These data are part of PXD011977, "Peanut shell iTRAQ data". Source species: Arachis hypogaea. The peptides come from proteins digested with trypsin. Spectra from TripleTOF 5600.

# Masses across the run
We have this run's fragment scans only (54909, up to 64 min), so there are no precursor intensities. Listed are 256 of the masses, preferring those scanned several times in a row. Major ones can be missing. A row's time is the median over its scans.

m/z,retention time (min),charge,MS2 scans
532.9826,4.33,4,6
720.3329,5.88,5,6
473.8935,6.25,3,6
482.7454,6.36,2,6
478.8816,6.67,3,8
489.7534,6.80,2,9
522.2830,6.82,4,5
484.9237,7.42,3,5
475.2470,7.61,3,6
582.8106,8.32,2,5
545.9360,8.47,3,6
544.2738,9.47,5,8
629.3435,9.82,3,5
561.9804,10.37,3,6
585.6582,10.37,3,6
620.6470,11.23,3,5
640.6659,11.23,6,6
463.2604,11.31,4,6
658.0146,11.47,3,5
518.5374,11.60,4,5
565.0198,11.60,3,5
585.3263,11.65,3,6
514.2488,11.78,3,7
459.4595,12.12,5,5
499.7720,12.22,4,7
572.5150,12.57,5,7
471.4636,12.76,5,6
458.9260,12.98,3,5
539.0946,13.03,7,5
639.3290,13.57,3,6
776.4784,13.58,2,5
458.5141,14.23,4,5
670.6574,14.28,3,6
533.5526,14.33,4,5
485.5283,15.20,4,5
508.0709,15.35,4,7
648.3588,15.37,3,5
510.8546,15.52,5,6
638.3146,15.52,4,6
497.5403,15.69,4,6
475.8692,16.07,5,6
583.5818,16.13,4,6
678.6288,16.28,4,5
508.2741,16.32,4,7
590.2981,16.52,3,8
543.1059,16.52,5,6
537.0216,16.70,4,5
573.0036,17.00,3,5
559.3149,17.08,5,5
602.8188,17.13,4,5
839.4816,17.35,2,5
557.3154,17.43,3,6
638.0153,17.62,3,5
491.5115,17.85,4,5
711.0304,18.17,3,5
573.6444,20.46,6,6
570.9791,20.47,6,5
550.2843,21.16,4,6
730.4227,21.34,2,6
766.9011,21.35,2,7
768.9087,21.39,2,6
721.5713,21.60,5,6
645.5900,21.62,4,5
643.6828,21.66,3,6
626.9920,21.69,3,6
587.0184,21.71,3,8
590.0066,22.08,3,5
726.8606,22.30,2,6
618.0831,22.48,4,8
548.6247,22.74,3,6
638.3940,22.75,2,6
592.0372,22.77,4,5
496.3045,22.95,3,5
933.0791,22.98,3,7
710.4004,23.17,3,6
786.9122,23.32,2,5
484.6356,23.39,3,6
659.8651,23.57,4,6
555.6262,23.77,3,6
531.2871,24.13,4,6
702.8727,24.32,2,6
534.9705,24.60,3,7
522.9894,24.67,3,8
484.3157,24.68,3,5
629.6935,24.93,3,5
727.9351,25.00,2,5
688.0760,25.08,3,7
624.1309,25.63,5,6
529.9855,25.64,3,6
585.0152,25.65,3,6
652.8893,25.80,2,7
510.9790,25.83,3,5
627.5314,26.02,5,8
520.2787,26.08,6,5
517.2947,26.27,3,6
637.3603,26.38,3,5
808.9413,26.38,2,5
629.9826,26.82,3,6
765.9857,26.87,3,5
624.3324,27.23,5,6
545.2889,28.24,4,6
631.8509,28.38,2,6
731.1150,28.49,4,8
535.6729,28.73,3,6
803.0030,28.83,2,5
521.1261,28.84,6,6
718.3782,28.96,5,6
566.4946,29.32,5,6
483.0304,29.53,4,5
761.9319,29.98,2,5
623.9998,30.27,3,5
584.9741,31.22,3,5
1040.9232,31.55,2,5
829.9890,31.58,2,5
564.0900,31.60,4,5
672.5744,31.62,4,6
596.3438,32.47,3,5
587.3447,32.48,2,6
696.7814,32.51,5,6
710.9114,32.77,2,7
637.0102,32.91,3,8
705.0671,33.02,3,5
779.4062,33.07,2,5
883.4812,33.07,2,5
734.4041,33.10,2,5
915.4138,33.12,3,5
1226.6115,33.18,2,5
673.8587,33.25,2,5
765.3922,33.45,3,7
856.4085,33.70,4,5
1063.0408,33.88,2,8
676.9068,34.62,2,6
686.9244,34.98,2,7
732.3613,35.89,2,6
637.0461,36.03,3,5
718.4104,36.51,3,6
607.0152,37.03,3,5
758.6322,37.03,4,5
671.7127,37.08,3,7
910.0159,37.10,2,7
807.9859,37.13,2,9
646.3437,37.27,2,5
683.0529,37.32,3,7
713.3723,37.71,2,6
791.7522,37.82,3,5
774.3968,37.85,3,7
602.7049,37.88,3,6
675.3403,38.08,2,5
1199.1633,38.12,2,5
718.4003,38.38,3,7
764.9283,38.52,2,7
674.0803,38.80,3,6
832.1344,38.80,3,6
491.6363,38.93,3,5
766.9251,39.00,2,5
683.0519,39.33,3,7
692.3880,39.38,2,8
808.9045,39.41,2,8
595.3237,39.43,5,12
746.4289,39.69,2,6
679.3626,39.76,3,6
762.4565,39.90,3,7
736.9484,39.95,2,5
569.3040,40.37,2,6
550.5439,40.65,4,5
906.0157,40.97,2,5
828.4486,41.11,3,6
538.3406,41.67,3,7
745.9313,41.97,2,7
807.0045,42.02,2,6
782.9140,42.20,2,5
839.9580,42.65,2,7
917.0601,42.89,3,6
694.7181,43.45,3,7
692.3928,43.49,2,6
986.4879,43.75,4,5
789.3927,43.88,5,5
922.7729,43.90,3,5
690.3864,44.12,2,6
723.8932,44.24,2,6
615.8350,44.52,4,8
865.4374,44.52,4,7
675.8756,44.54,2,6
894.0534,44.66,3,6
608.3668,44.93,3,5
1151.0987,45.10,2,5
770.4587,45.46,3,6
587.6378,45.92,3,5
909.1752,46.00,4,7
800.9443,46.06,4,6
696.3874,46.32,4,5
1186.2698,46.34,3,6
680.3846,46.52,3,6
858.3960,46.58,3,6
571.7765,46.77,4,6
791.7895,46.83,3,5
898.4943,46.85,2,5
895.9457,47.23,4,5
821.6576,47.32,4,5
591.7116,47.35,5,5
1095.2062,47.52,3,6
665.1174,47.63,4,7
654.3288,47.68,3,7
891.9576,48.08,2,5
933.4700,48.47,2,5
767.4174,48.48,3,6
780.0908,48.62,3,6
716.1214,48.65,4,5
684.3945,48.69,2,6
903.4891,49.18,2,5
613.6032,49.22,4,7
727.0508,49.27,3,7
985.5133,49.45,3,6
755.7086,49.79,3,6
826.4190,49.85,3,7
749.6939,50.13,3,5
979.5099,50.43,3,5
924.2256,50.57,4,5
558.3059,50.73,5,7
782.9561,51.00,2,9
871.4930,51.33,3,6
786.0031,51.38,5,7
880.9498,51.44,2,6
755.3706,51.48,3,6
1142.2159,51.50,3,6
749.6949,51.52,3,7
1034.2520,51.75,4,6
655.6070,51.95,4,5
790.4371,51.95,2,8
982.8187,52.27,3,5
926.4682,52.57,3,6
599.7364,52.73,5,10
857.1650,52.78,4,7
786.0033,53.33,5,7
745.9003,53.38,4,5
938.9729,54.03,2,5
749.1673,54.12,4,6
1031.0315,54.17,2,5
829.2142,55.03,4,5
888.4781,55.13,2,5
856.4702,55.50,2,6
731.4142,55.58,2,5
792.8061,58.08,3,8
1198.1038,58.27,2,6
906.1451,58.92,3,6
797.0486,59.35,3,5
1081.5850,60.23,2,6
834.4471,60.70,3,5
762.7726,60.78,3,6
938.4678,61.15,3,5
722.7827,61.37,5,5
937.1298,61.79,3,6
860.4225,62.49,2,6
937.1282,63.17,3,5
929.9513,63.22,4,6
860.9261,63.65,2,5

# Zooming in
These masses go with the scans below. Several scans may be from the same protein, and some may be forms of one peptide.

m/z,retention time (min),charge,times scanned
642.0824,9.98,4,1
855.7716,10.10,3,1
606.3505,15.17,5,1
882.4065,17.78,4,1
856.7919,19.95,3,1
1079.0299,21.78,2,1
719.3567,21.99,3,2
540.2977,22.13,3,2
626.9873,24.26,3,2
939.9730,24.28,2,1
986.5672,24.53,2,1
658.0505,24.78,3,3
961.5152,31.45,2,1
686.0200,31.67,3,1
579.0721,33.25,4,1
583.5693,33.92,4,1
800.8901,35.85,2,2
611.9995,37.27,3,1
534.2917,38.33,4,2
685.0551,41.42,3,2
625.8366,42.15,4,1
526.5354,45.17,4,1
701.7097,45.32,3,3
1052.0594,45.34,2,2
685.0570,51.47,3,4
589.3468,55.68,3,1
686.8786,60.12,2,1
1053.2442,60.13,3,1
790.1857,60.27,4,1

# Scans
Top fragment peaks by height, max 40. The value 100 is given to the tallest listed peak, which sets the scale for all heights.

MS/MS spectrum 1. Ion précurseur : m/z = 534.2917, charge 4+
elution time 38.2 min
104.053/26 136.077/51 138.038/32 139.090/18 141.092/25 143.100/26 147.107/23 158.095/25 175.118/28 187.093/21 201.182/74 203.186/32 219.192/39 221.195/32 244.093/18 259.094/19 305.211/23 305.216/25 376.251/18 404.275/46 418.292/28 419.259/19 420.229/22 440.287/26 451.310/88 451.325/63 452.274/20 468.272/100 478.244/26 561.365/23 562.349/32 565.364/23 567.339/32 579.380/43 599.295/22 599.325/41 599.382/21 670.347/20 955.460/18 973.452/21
Peak annotations: 451.325 y1, 579.380 y2, 468.272 b1, 599.325 b2, 670.347 b3, 973.452 b6, 561.365 y2-H2O, 562.349 y2-NH3, 955.460 b6-H2O, 440.287 a1, 104.053 imm(M), 136.077 imm(Y), 305.211 intact tag
Match: (itraq8)-YMATSDLLNELQK(itraq8)
Match confidence: secure

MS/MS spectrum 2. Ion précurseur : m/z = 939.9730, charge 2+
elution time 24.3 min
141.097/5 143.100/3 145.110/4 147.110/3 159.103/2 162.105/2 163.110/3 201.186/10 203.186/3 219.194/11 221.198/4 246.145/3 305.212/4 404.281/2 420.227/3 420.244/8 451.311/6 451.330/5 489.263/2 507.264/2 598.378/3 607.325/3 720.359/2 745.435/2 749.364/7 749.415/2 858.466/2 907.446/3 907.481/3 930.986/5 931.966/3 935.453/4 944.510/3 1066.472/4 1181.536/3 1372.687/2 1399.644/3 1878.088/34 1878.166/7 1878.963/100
Peak annotations: 451.311 y1, 598.378 y2, 944.510 y5, 1372.687 y8, 420.244 b1, 507.264 b2, 749.364 b4, 935.453 b5, 1066.472 b6, 489.263 b2-H2O, 607.325 a3, 907.446 a5, 930.986 p-H2O 2+
Match: (itraq8)-DSQNWMNTFK(itraq8)
Match confidence: secure

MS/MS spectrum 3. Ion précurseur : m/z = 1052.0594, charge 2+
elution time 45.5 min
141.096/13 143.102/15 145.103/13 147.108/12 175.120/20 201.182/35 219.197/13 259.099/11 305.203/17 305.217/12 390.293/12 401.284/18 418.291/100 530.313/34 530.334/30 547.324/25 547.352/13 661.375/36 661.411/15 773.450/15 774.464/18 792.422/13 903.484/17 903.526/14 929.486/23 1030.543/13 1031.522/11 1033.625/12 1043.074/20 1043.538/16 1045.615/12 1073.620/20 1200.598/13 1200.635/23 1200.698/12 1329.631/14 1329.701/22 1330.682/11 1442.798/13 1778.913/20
Peak annotations: 175.120 y1, 401.284 y3, 530.334 y4, 792.422 y6, 929.486 y7, 1030.543 y8, 1200.635 y10, 1329.701 y11, 418.291 b1, 661.375 b3, 774.464 b4, 903.526 b5, 1073.620 b7, 1045.615 a7, 1043.074 p-H2O 2+
Match: (itraq8)-IENIEGLTHFDEILR
Match confidence: secure

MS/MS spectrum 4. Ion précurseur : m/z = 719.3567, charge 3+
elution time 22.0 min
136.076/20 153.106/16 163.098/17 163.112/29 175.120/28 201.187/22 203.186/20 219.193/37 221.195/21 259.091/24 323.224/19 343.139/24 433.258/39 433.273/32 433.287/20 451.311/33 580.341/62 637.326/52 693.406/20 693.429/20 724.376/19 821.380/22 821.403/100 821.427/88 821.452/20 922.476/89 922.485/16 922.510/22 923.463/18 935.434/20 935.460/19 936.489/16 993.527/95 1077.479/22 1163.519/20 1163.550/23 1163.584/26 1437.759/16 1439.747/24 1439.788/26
Peak annotations: 175.120 y1, 637.326 y5, 724.376 y6, 821.427 y7, 935.460 y8, 1163.550 y10, 433.273 b1, 580.341 b2, 693.429 b3, 922.485 b5, 993.527 b6, 136.076 imm(Y)
Match: (itraq8)-QFLNDAPMNPSPTTYR
Match confidence: secure

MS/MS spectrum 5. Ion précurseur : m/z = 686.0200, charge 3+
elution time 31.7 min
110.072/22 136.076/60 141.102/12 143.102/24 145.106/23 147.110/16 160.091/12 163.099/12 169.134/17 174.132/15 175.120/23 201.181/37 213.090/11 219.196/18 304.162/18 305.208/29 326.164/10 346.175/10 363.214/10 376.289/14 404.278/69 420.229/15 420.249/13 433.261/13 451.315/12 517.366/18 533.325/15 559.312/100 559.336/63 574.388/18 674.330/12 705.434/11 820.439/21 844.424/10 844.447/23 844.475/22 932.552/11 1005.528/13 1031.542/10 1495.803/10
Peak annotations: 175.120 y1, 559.312 y5, 844.447 y8, 404.278 b1, 517.366 b2, 574.388 b3, 705.434 b4, 820.439 b5, 346.175 y3-NH3, 1031.542 b7-H2O, 376.289 a1, 136.076 imm(Y)
Match: (itraq8)-VLGMDQTYGLDPVSTR
Match confidence: secure

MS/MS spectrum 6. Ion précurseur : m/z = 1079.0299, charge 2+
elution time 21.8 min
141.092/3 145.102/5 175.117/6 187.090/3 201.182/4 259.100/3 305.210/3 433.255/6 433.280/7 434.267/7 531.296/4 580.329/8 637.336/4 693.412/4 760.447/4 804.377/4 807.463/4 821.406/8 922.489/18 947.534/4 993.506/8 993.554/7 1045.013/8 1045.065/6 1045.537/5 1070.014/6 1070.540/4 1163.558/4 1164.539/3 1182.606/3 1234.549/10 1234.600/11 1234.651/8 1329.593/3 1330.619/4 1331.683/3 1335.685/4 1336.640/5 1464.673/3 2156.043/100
Peak annotations: 175.117 y1, 637.336 y5, 821.406 y7, 1163.558 y10, 1234.600 y11, 580.329 b2, 693.412 b3, 807.463 b4, 922.489 b5, 1335.685 b9, 804.377 y7-NH3, 1070.014 p-NH3 2+, 305.210 intact tag
Match: (itraq8)-QFLNDAPMNPSPTTYR isolated at M+1
Match confidence: probable

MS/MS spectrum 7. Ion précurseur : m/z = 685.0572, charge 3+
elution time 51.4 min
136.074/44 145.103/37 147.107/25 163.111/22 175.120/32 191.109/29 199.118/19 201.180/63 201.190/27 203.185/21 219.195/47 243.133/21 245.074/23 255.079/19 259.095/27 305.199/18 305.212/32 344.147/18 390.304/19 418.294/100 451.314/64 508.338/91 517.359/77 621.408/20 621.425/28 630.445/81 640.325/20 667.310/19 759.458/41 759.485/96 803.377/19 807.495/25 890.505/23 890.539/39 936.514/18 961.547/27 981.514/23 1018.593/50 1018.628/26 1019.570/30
Peak annotations: 451.314 y1, 508.338 y2, 621.425 y3, 807.495 y5, 936.514 y6, 418.294 b1, 517.359 b2, 630.445 b3, 759.485 b4, 890.539 b5, 961.547 b6, 1018.593 b7, 390.304 a1, 243.133 internal-LE, 245.074 internal-EN(deam), 305.212 intact tag
Match: (itraq8)-IVLEMAGVEN(deam)ALGK(itraq8)
Match confidence: probable

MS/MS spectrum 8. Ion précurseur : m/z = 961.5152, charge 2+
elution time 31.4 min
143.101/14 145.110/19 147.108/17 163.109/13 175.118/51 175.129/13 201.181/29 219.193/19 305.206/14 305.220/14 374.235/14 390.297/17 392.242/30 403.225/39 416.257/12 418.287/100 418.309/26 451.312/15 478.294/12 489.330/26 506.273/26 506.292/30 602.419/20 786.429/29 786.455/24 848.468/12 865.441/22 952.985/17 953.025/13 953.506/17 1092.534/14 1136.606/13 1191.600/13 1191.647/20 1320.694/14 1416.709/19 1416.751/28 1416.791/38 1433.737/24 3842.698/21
Peak annotations: 175.118 y1, 403.225 y3, 865.441 y7, 1191.647 y10, 1416.751 y12, 392.242 b1, 506.292 b2, 478.294 a2
Match: (itraq8)-SNPQVNISLFDVER
Match confidence: favoured

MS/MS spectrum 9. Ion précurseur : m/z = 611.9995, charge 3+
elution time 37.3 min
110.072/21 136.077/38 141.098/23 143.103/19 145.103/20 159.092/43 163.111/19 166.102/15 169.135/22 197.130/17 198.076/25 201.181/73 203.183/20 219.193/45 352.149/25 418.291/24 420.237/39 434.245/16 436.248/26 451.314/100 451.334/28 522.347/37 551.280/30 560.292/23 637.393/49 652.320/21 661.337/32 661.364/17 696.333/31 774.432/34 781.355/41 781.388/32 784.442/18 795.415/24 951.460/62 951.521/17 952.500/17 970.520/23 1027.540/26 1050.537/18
Peak annotations: 451.314 y1, 637.393 y2, 436.248 b1, 551.280 b2, 652.320 b3, 781.355 b4, 951.460 b6, 1050.537 b7, 159.092 imm(W)
Match: (itraq8)-MDTEIGVFWK(itraq8)
Match confidence: secure

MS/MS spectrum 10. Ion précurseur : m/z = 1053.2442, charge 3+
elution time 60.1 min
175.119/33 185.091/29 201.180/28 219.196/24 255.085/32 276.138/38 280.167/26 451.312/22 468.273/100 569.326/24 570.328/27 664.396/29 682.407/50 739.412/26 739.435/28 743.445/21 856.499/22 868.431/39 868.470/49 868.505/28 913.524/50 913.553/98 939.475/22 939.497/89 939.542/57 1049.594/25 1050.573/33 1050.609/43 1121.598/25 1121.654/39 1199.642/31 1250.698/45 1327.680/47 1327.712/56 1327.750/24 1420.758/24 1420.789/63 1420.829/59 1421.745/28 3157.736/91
Peak annotations: 175.119 y1, 743.445 y6, 913.553 y8, 1050.609 y9, 1121.654 y10, 1250.698 y11, 1420.789 y13, 468.273 b1, 569.326 b2, 682.407 b3, 739.435 b4, 868.470 b5, 939.497 b6, 1199.642 b8, 1327.712 b9, 664.396 b3-H2O, 3157.736 p, 185.091 internal-PS
Match: (itraq8)-YTIGEALFQPSLLGLEAHGIVEQLVR
Match confidence: secure

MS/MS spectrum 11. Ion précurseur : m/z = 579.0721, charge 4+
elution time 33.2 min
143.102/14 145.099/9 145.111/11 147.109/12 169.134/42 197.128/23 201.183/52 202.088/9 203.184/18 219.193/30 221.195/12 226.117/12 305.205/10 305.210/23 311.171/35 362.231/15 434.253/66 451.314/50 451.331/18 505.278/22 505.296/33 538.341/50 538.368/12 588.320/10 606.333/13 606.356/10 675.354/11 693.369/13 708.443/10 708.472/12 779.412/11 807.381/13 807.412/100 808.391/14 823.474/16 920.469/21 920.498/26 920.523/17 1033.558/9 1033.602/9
Peak annotations: 451.314 y1, 538.341 y2, 708.443 y4, 823.474 y5, 434.253 b1, 505.296 b2, 606.333 b3, 693.369 b4, 807.412 b5, 920.498 b6, 1033.602 b7, 588.320 b3-H2O, 675.354 b4-H2O, 779.412 a5, 169.134 internal-PV-CO, 197.128 internal-PV, 311.171 internal-PVN, 305.210 intact tag
Match: (itraq8)-EATSNLLPVNFN(deam)GLSK(itraq8)
Match confidence: probable

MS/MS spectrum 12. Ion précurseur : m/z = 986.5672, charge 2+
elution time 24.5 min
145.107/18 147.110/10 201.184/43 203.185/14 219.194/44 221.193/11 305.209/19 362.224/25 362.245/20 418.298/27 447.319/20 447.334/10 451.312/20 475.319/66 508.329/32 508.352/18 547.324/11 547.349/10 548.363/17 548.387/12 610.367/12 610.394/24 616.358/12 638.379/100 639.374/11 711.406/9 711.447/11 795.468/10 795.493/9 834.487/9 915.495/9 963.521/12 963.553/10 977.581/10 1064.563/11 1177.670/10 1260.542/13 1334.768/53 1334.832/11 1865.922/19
Peak annotations: 451.312 y1, 508.329 y2, 795.493 y5, 1334.768 y10, 475.319 b2, 638.379 b3, 834.487 b5, 963.553 b6, 1177.670 b8, 610.367 y9-H2O 2+, 447.319 a2, 610.394 a3, 977.581 p-H2O 2+, 305.209 intact tag
Match: (itraq8)-GLYPVETISTVGK(itraq8)
Match confidence: secure

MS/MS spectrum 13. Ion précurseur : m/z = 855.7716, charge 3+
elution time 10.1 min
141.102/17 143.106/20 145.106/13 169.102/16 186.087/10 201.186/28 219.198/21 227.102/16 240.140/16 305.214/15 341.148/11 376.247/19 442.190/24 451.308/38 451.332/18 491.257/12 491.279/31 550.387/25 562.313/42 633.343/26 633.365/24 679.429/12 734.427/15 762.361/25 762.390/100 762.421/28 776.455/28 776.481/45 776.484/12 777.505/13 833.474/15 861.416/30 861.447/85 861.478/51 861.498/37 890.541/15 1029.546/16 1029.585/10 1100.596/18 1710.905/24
Peak annotations: 550.387 y2, 679.429 y3, 776.481 y4, 890.541 y5, 376.247 b1, 491.279 b2, 562.313 b3, 633.343 b4, 762.390 b5, 861.447 b6, 1029.546 b8, 1100.596 b9, 186.087 internal-NA, 227.102 internal-PE, 442.190 internal-PAASD, 305.214 intact tag
Match: (itraq8)-ADAAEVPAASDSTNANPEVK(itraq8)
Match confidence: secure

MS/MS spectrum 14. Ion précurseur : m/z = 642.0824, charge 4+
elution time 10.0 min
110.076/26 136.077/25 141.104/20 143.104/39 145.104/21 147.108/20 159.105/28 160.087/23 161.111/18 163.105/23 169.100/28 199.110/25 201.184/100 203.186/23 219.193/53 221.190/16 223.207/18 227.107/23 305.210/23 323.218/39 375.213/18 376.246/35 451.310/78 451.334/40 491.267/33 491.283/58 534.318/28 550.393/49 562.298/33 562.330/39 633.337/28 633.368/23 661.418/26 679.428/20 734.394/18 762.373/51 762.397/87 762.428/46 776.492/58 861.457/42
Same neutral mass as scan 13, at another charge and at about the same time. The peaks in common include scan 13's b1, b2, b5, b6, y2, y3 and y4.
Peak annotations: 451.310 y1, 550.393 y2, 679.428 y3, 776.492 y4, 376.246 b1, 491.283 b2, 762.397 b5, 861.457 b6, 661.418 y3-H2O, 534.318 a3, 305.210 intact tag
Match: (itraq8)-ADAAEVPAASDSTNANPEVK(itraq8)
Match confidence: probable

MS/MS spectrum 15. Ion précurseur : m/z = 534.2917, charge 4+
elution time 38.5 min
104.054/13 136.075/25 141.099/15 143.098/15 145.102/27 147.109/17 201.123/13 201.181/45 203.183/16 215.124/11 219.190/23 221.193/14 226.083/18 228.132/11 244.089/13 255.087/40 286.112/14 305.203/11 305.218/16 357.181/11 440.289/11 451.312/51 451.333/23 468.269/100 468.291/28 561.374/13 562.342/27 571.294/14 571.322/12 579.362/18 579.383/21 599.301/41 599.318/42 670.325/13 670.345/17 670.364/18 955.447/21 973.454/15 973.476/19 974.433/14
The same precursor as scan 1 and at about the same time. Shared peaks include that scan's b1, b2, b3, b6 and y2.
Peak annotations: 451.312 y1, 579.383 y2, 468.269 b1, 599.318 b2, 670.345 b3, 973.454 b6, 562.342 y2-NH3, 955.447 b6-H2O, 440.289 a1, 571.322 a2, 228.132 internal-LN, 244.089 internal-NE, 104.054 imm(M), 136.075 imm(Y)
Match: (itraq8)-YMATSDLLNELQK(itraq8)
Match confidence: secure

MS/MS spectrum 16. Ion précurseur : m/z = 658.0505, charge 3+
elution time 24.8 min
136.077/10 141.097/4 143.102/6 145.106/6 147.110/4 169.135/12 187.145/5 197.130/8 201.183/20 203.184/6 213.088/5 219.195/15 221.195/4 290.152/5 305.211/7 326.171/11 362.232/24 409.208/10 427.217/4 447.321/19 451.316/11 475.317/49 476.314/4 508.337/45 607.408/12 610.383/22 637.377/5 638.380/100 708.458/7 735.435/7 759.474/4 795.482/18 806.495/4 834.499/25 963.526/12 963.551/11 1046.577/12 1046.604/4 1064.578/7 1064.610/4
Same neutral mass as scan 12, at another charge and at about the same time. Recurring here: scan 12's b2, b3, b5, b6, y1, y2 and y5.
Peak annotations: 451.316 y1, 508.337 y2, 607.408 y3, 708.458 y4, 795.482 y5, 362.232 b1, 475.317 b2, 638.380 b3, 735.435 b4, 834.499 b5, 963.551 b6, 1064.578 b7, 1046.577 b7-H2O, 447.321 a2, 610.383 a3, 169.135 internal-PV-CO, 197.130 internal-PV, 326.171 internal-PVE, 427.217 internal-PVET, 136.077 imm(Y), 305.211 intact tag
Match: (itraq8)-GLYPVETISTVGK(itraq8)
Match confidence: secure

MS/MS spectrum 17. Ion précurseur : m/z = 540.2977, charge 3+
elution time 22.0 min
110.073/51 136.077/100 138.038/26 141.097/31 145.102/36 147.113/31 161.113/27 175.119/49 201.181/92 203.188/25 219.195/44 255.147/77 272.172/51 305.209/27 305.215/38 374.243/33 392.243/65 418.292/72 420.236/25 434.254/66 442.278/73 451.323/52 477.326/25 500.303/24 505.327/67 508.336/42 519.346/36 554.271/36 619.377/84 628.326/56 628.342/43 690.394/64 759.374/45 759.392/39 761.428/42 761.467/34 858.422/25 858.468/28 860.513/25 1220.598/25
Peak annotations: 175.119 y1, 272.172 y2, 442.278 y4, 628.342 y6, 759.374 y7, 392.243 b1, 505.327 b2, 619.377 b3, 860.513 b6, 255.147 y2-NH3, 477.326 a2, 305.215 intact tag
Match: (itraq8)-SLNAAVMGEGLPR
Match confidence: secure

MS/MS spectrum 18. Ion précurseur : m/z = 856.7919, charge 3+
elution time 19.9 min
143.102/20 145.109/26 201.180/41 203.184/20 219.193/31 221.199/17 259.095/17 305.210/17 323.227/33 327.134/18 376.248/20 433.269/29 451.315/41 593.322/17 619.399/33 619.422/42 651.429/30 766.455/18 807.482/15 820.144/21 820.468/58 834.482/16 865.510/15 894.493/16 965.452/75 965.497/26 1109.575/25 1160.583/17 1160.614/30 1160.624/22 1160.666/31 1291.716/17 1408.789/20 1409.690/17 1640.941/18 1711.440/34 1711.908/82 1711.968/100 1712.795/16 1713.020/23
Peak annotations: 451.315 y1, 619.399 y3, 834.482 y6, 1160.624 y10, 433.269 b1, 807.482 b4, 894.493 b5, 1109.575 b8, 1408.789 b11, 1291.716 b10-H2O, 305.210 intact tag
Match: (itraq8)-QFLNSTGGVTVPGGDSGAPAK(itraq8)
Match confidence: probable

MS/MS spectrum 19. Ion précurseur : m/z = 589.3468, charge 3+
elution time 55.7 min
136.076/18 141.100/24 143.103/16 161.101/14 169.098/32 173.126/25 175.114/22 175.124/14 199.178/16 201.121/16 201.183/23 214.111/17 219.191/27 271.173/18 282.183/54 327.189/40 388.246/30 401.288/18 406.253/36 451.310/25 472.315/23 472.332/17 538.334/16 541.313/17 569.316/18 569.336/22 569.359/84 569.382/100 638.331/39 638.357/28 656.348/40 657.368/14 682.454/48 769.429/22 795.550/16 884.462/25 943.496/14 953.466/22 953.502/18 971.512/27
Peak annotations: 401.288 y3, 472.332 y4, 569.382 y5, 682.454 y6, 795.550 y7, 406.253 b1, 569.316 b2, 656.348 b3, 769.429 b4, 884.462 b5, 971.512 b6, 271.173 y2-NH3, 638.357 b3-H2O, 953.502 b6-H2O, 943.496 a6, 141.100 internal-PA-CO, 169.098 internal-PA, 173.126 internal-SI-CO, 201.121 internal-SI, 136.076 imm(Y)
Match: (itraq8)-TYSIDSLLPALLR
Match confidence: secure

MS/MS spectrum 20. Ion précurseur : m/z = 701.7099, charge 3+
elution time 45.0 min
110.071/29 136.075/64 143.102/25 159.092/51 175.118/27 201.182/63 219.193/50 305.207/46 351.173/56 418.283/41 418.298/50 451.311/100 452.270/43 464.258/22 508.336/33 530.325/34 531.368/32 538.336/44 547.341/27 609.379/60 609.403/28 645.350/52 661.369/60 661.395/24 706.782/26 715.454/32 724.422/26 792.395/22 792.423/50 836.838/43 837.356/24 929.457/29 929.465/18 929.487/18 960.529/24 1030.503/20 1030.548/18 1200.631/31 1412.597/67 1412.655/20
The same neutral mass as scan 3, in a different charge state and at about the same time. Shared peaks include that scan's b1, y1, y4, y6, y7, y8 and y10.
Peak annotations: 175.118 y1, 530.325 y4, 645.350 y5, 792.423 y6, 929.487 y7, 1030.548 y8, 1200.631 y10, 418.298 b1, 547.341 b2, 661.395 b3, 960.529 b6, 110.071 imm(H)
Match: (itraq8)-IENIEGLTHFDEILR
Match confidence: secure

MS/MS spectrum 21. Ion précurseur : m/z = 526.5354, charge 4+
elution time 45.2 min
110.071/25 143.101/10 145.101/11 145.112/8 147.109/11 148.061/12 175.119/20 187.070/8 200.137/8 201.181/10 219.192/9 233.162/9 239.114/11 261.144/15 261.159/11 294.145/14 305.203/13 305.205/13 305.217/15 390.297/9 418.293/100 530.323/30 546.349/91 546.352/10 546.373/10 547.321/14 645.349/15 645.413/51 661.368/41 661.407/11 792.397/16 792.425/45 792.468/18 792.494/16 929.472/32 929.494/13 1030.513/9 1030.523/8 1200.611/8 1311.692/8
Same neutral mass as scan 20, in a different charge state and at about the same time. Shared peaks include that scan's b1, y1, y4, y5, y6, y7 and y10.
Peak annotations: 175.119 y1, 530.323 y4, 645.349 y5, 792.425 y6, 929.494 y7, 1030.523 y8, 1200.611 y10, 418.293 b1, 661.368 b3, 1311.692 b9, 390.297 a1, 110.071 imm(H)
Match: (itraq8)-IENIEGLTHFDEILR
Match confidence: secure

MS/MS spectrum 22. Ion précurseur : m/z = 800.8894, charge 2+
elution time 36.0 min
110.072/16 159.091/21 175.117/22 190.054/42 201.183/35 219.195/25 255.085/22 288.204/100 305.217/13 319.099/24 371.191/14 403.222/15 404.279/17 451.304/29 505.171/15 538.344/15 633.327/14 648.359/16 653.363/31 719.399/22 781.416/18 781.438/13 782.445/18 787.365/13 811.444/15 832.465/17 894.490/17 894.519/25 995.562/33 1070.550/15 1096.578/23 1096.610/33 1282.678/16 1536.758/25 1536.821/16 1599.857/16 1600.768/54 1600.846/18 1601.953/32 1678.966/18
Peak annotations: 175.117 y1, 288.204 y2, 653.363 y5, 781.438 y6, 894.519 y7, 995.562 y8, 1096.610 y9, 1282.678 y10, 190.054 b1, 319.099 b2, 505.171 b3, 633.327 y10-NH3 2+, 1600.768 p, 110.072 imm(H), 159.091 imm(W)
Match: (ac)-M(ox)EWTTLQHLDLR
Match confidence: secure

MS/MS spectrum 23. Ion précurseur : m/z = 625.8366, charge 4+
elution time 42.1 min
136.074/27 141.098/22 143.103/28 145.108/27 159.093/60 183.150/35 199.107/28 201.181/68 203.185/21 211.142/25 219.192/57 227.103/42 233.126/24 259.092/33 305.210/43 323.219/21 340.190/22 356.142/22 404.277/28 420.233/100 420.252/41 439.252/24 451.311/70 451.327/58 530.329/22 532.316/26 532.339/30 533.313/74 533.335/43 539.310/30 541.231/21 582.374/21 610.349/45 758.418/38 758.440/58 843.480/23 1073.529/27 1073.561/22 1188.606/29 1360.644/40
Peak annotations: 451.311 y1, 420.233 b1, 533.313 b2, 758.440 b4, 1073.561 b6, 541.231 internal-PQWE, 136.074 imm(Y), 159.093 imm(W), 305.210 intact tag
Match: (itraq8)-DIPQWELAAEVTPYMK(itraq8) isolated at M+1
Match confidence: favoured

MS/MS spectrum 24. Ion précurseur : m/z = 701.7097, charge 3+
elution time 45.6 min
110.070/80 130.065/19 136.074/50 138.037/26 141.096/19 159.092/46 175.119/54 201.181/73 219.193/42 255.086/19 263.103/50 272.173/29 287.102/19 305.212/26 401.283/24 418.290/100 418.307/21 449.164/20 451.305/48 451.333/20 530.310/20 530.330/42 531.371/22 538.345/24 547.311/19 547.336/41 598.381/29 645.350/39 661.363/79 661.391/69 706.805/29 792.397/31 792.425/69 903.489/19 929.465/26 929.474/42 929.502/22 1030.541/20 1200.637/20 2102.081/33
Same precursor as scan 20. Shared peaks include scan 20's b3, y1, y4, y5, y6, y7, y8 and y10.
Peak annotations: 175.119 y1, 401.283 y3, 530.330 y4, 645.350 y5, 792.425 y6, 929.474 y7, 1030.541 y8, 1200.637 y10, 418.290 b1, 547.336 b2, 661.391 b3, 263.103 internal-FD, 110.070 imm(H), 305.212 intact tag
Match: (itraq8)-IENIEGLTHFDEILR
Match confidence: secure

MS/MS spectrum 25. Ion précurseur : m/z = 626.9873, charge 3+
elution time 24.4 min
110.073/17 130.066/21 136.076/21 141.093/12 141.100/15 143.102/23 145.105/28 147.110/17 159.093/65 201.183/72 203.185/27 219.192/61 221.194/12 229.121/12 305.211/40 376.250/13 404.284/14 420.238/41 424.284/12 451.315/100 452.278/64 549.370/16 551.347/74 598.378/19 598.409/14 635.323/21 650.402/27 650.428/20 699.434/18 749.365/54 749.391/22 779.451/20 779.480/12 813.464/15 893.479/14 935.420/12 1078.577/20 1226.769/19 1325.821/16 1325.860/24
The same neutral mass as scan 2, in a different charge state and at about the same time. Shared peaks include that scan's b1, b4, y1 and y2.
Peak annotations: 451.315 y1, 598.378 y2, 699.434 y3, 813.464 y4, 420.238 b1, 635.323 b3, 749.365 b4, 159.093 imm(W), 305.211 intact tag
Match: (itraq8)-DSQNWMNTFK(itraq8)
Match confidence: secure

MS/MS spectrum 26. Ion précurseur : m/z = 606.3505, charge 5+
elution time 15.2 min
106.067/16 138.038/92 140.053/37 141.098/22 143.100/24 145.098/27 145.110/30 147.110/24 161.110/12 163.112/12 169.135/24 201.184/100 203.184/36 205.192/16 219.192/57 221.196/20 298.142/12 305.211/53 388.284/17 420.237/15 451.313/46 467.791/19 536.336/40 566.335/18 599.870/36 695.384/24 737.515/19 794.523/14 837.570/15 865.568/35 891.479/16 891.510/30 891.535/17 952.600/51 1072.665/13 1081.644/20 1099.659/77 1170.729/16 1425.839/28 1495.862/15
Peak annotations: 451.313 y1, 566.335 y2, 695.384 y3, 891.510 y5, 737.515 b1, 794.523 b2, 865.568 b3, 1425.839 b8-NH3, 837.570 a3, 305.211 intact tag
Match: (itraq8)-K(itraq8)GATFTIDC(cam)TK(itraq8)PVEDK(itraq8) isolated at M+1
Match confidence: favoured

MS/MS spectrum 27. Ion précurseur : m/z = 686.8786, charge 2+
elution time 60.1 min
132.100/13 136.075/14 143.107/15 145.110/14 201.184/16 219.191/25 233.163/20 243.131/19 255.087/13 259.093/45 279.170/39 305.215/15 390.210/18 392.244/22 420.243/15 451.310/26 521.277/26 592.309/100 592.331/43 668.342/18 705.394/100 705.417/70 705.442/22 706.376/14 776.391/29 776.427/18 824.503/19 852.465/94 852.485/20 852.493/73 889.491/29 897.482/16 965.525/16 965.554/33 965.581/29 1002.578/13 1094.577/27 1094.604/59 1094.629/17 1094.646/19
Peak annotations: 132.100 y1, 279.170 y2, 392.244 b1, 521.277 b2, 592.331 b3, 705.417 b4, 852.485 b5, 965.554 b6, 1094.604 b7, 390.210 y3-H2O, 305.215 intact tag
Match: (itraq8)-SEALFLEFI
Match confidence: secure

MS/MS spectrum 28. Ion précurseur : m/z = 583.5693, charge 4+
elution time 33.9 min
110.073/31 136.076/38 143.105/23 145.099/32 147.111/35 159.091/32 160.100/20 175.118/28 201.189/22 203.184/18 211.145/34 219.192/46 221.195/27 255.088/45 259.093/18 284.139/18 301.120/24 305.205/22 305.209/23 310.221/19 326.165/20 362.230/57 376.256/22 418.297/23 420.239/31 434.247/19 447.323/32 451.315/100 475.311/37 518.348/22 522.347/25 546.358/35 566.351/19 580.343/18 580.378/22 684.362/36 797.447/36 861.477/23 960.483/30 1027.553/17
Peak annotations: 175.118 y1, 684.362 y6, 797.447 y7, 362.230 b1, 475.311 b2, 546.358 b3, 447.323 a2, 110.073 imm(H), 136.076 imm(Y)
Match: (itraq8)-GLATDPLVYHYLMLGHAR
Match confidence: probable

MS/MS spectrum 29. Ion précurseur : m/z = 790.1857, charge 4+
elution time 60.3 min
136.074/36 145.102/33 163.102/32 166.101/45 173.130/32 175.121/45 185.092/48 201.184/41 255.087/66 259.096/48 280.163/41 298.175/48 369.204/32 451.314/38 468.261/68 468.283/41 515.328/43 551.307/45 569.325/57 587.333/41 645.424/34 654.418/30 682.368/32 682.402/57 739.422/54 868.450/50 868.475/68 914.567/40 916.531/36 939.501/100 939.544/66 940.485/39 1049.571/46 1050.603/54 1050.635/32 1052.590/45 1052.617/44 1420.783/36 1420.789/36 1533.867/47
The same neutral mass as scan 10, at another charge and at about the same time. The peaks in common include scan 10's b2, b3, b4, b5, b6, y1, y9 and y13.
Peak annotations: 175.121 y1, 515.328 y4, 1050.603 y9, 1420.789 y13, 1533.867 y14, 468.283 b1, 569.325 b2, 682.402 b3, 739.422 b4, 868.475 b5, 939.501 b6, 1052.590 b7, 551.307 b2-H2O, 654.418 a3, 185.092 internal-PS, 280.163 internal-PSL-H2O, 298.175 internal-PSL, 136.074 imm(Y)
Match: (itraq8)-YTIGEALFQPSLLGLEAHGIVEQLVR
Match confidence: probable

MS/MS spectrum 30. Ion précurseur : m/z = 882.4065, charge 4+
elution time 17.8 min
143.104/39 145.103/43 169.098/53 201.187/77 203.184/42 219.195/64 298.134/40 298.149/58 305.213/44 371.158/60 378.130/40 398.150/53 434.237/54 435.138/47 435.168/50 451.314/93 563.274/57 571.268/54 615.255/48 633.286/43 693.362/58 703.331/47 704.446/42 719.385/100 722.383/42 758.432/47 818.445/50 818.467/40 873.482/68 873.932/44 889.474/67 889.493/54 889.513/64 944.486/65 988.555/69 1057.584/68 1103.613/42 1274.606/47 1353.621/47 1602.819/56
Peak annotations: 633.286 y6, 1353.621 y14, 818.467 b6, 889.513 b7, 988.555 b8, 1103.613 b9, 1602.819 b15, 615.255 y6-H2O, 305.213 intact tag
Match: (itraq8)-ANTGAVAVDN(deam)GGAQAPASDVTPPPAAESAPAESET isolated at M+1
Match confidence: uncertain

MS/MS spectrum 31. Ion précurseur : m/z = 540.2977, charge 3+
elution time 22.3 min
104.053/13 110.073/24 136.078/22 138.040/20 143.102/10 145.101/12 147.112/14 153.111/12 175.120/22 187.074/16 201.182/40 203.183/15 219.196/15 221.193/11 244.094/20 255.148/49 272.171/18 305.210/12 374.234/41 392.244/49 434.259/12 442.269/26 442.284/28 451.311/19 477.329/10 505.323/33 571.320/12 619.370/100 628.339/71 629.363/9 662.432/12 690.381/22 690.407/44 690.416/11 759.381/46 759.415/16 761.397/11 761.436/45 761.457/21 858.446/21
The same precursor as scan 17 and at about the same time. Recurring here: scan 17's b1, b2, b3, y1, y2, y6 and y7.
Peak annotations: 175.120 y1, 272.171 y2, 571.320 y5, 628.339 y6, 759.381 y7, 858.446 y8, 392.244 b1, 505.323 b2, 619.370 b3, 690.407 b4, 761.436 b5, 255.148 y2-NH3, 477.329 a2, 244.094 internal-GEG, 104.053 imm(M), 305.210 intact tag
Match: (itraq8)-SLNAAVMGEGLPR
Match confidence: secure

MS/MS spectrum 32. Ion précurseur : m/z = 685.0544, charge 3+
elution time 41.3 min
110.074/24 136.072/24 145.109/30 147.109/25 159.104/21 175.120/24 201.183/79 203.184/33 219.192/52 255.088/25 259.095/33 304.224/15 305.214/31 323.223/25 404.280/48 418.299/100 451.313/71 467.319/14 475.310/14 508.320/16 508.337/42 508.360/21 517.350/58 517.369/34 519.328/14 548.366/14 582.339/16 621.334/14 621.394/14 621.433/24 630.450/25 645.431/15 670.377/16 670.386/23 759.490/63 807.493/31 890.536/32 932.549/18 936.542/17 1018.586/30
Same precursor as scan 7, but 10 min earlier. Recurring here: that scan's b3, b4, b5, b7, y1, y2, y3 and y5.
Peak annotations: 451.313 y1, 508.337 y2, 621.433 y3, 807.493 y5, 936.542 y6, 582.339 y9 2+, 418.299 b1, 517.369 b2, 630.450 b3, 759.490 b4, 890.536 b5, 1018.586 b7, 305.214 intact tag
Match: (itraq8)-IVLEMAGVEN(deam)ALGK(itraq8)
Match confidence: probable

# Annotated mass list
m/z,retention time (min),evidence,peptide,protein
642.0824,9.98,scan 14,(itraq8)-ADAAEVPAASDSTNANPEVK(itraq8),Clustered mitochondria protein homolog (A0A445BZL8)
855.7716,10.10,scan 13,(itraq8)-ADAAEVPAASDSTNANPEVK(itraq8),Clustered mitochondria protein homolog (A0A445BZL8)
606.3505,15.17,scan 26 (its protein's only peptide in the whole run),(itraq8)-K(itraq8)GATFTIDC(cam)TK(itraq8)PVEDK(itraq8) isolated at M+1 (uncertain),"60S ribosomal protein (A0A444YJU5), if the peptide is right (rests on one peptide)"
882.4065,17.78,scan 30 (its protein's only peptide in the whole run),(itraq8)-ANTGAVAVDN(deam)GGAQAPASDVTPPPAAESAPAESET isolated at M+1 (only a guess),"WPP domain-containing protein (A0A445C8F1), if the peptide is right (rests on one peptide)"
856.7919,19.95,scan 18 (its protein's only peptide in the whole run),(itraq8)-QFLNSTGGVTVPGGDSGAPAK(itraq8),Eukaryotic translation initiation factor 5B (A0A445BDH9) (rests on one peptide)
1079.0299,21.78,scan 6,(itraq8)-QFLNDAPMNPSPTTYR isolated at M+1,Pentatricopeptide repeat-containing protein (A0A445BSL7)
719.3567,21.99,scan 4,(itraq8)-QFLNDAPMNPSPTTYR,Pentatricopeptide repeat-containing protein (A0A445BSL7)
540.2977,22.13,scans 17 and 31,(itraq8)-SLNAAVMGEGLPR,Clustered mitochondria protein homolog (A0A445BZL8)
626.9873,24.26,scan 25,(itraq8)-DSQNWMNTFK(itraq8),Clustered mitochondria protein homolog (A0A445BZL8)
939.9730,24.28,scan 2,(itraq8)-DSQNWMNTFK(itraq8),Clustered mitochondria protein homolog (A0A445BZL8)
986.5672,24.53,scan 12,(itraq8)-GLYPVETISTVGK(itraq8),Pyruvate kinase (A0A445AHK9)
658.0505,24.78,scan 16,(itraq8)-GLYPVETISTVGK(itraq8),Pyruvate kinase (A0A445AHK9)
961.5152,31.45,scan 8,(itraq8)-SNPQVNISLFDVER (uncertain),"Actin-related protein 7 (A0A445E1N6), if the peptide is right"
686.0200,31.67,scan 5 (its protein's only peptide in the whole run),(itraq8)-VLGMDQTYGLDPVSTR,RRM domain-containing protein (A0A445A9D8) (rests on one peptide)
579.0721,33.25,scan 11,(itraq8)-EATSNLLPVNFN(deam)GLSK(itraq8),Pyruvate kinase (A0A445AHK9)
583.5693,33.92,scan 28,(itraq8)-GLATDPLVYHYLMLGHAR,Pentatricopeptide repeat-containing protein (A0A445BSL7)
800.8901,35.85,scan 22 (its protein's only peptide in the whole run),(ac)-M(ox)EWTTLQHLDLR,Uncharacterized protein (A0A444WSZ1) (rests on one peptide)
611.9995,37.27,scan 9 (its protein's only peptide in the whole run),(itraq8)-MDTEIGVFWK(itraq8),Large ribosomal subunit protein bL28m (A0A445AK80) (rests on one peptide)
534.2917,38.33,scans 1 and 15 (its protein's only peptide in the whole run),(itraq8)-YMATSDLLNELQK(itraq8),Cullin-associated NEDD8-dissociated protein 1 (A0A445EL13) (rests on one peptide)
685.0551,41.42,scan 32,(itraq8)-IVLEMAGVEN(deam)ALGK(itraq8),Small ribosomal subunit protein uS5c (A0A444WYM2)
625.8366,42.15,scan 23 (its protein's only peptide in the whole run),(itraq8)-DIPQWELAAEVTPYMK(itraq8) isolated at M+1 (uncertain),"Uncharacterized protein (A0A444WSZ1), if the peptide is right (rests on one peptide)"
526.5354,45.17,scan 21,(itraq8)-IENIEGLTHFDEILR,Pyruvate kinase (A0A445AHK9)
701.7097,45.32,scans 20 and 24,(itraq8)-IENIEGLTHFDEILR,Pyruvate kinase (A0A445AHK9)
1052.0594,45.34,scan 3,(itraq8)-IENIEGLTHFDEILR,Pyruvate kinase (A0A445AHK9)
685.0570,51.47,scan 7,(itraq8)-IVLEMAGVEN(deam)ALGK(itraq8),Small ribosomal subunit protein uS5c (A0A444WYM2)
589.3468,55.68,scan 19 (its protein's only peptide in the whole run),(itraq8)-TYSIDSLLPALLR,TOG domain-containing protein (A0A444YMG4) (rests on one peptide)
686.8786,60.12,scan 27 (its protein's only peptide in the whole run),(itraq8)-SEALFLEFI,UBX domain-containing protein (A0A445ADT3) (rests on one peptide)
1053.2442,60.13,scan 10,(itraq8)-YTIGEALFQPSLLGLEAHGIVEQLVR,Actin-related protein 7 (A0A445E1N6)
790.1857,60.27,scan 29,(itraq8)-YTIGEALFQPSLLGLEAHGIVEQLVR,Actin-related protein 7 (A0A445E1N6)

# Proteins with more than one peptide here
- Scans 2, 13, 14, 17, 25 and 31: 3 peptides of Clustered mitochondria protein homolog (Ahy_A08g040321, A0A445BZL8). These scans cover residues 47-66, 1229-1238 and 1295-1307 of its 1419 residues.
- Scans 3, 11, 12, 16, 20, 21 and 24: 3 peptides of Pyruvate kinase (Ahy_B02g059973, A0A445AHK9). These scans cover residues 125-140, 257-271 and 353-365 of its 563 residues.
- Scans 4, 6 and 28: 2 peptides of Pentatricopeptide repeat-containing protein (Ahy_A08g038007, A0A445BSL7). These scans cover residues 196-211 and 237-254 of its 635 residues.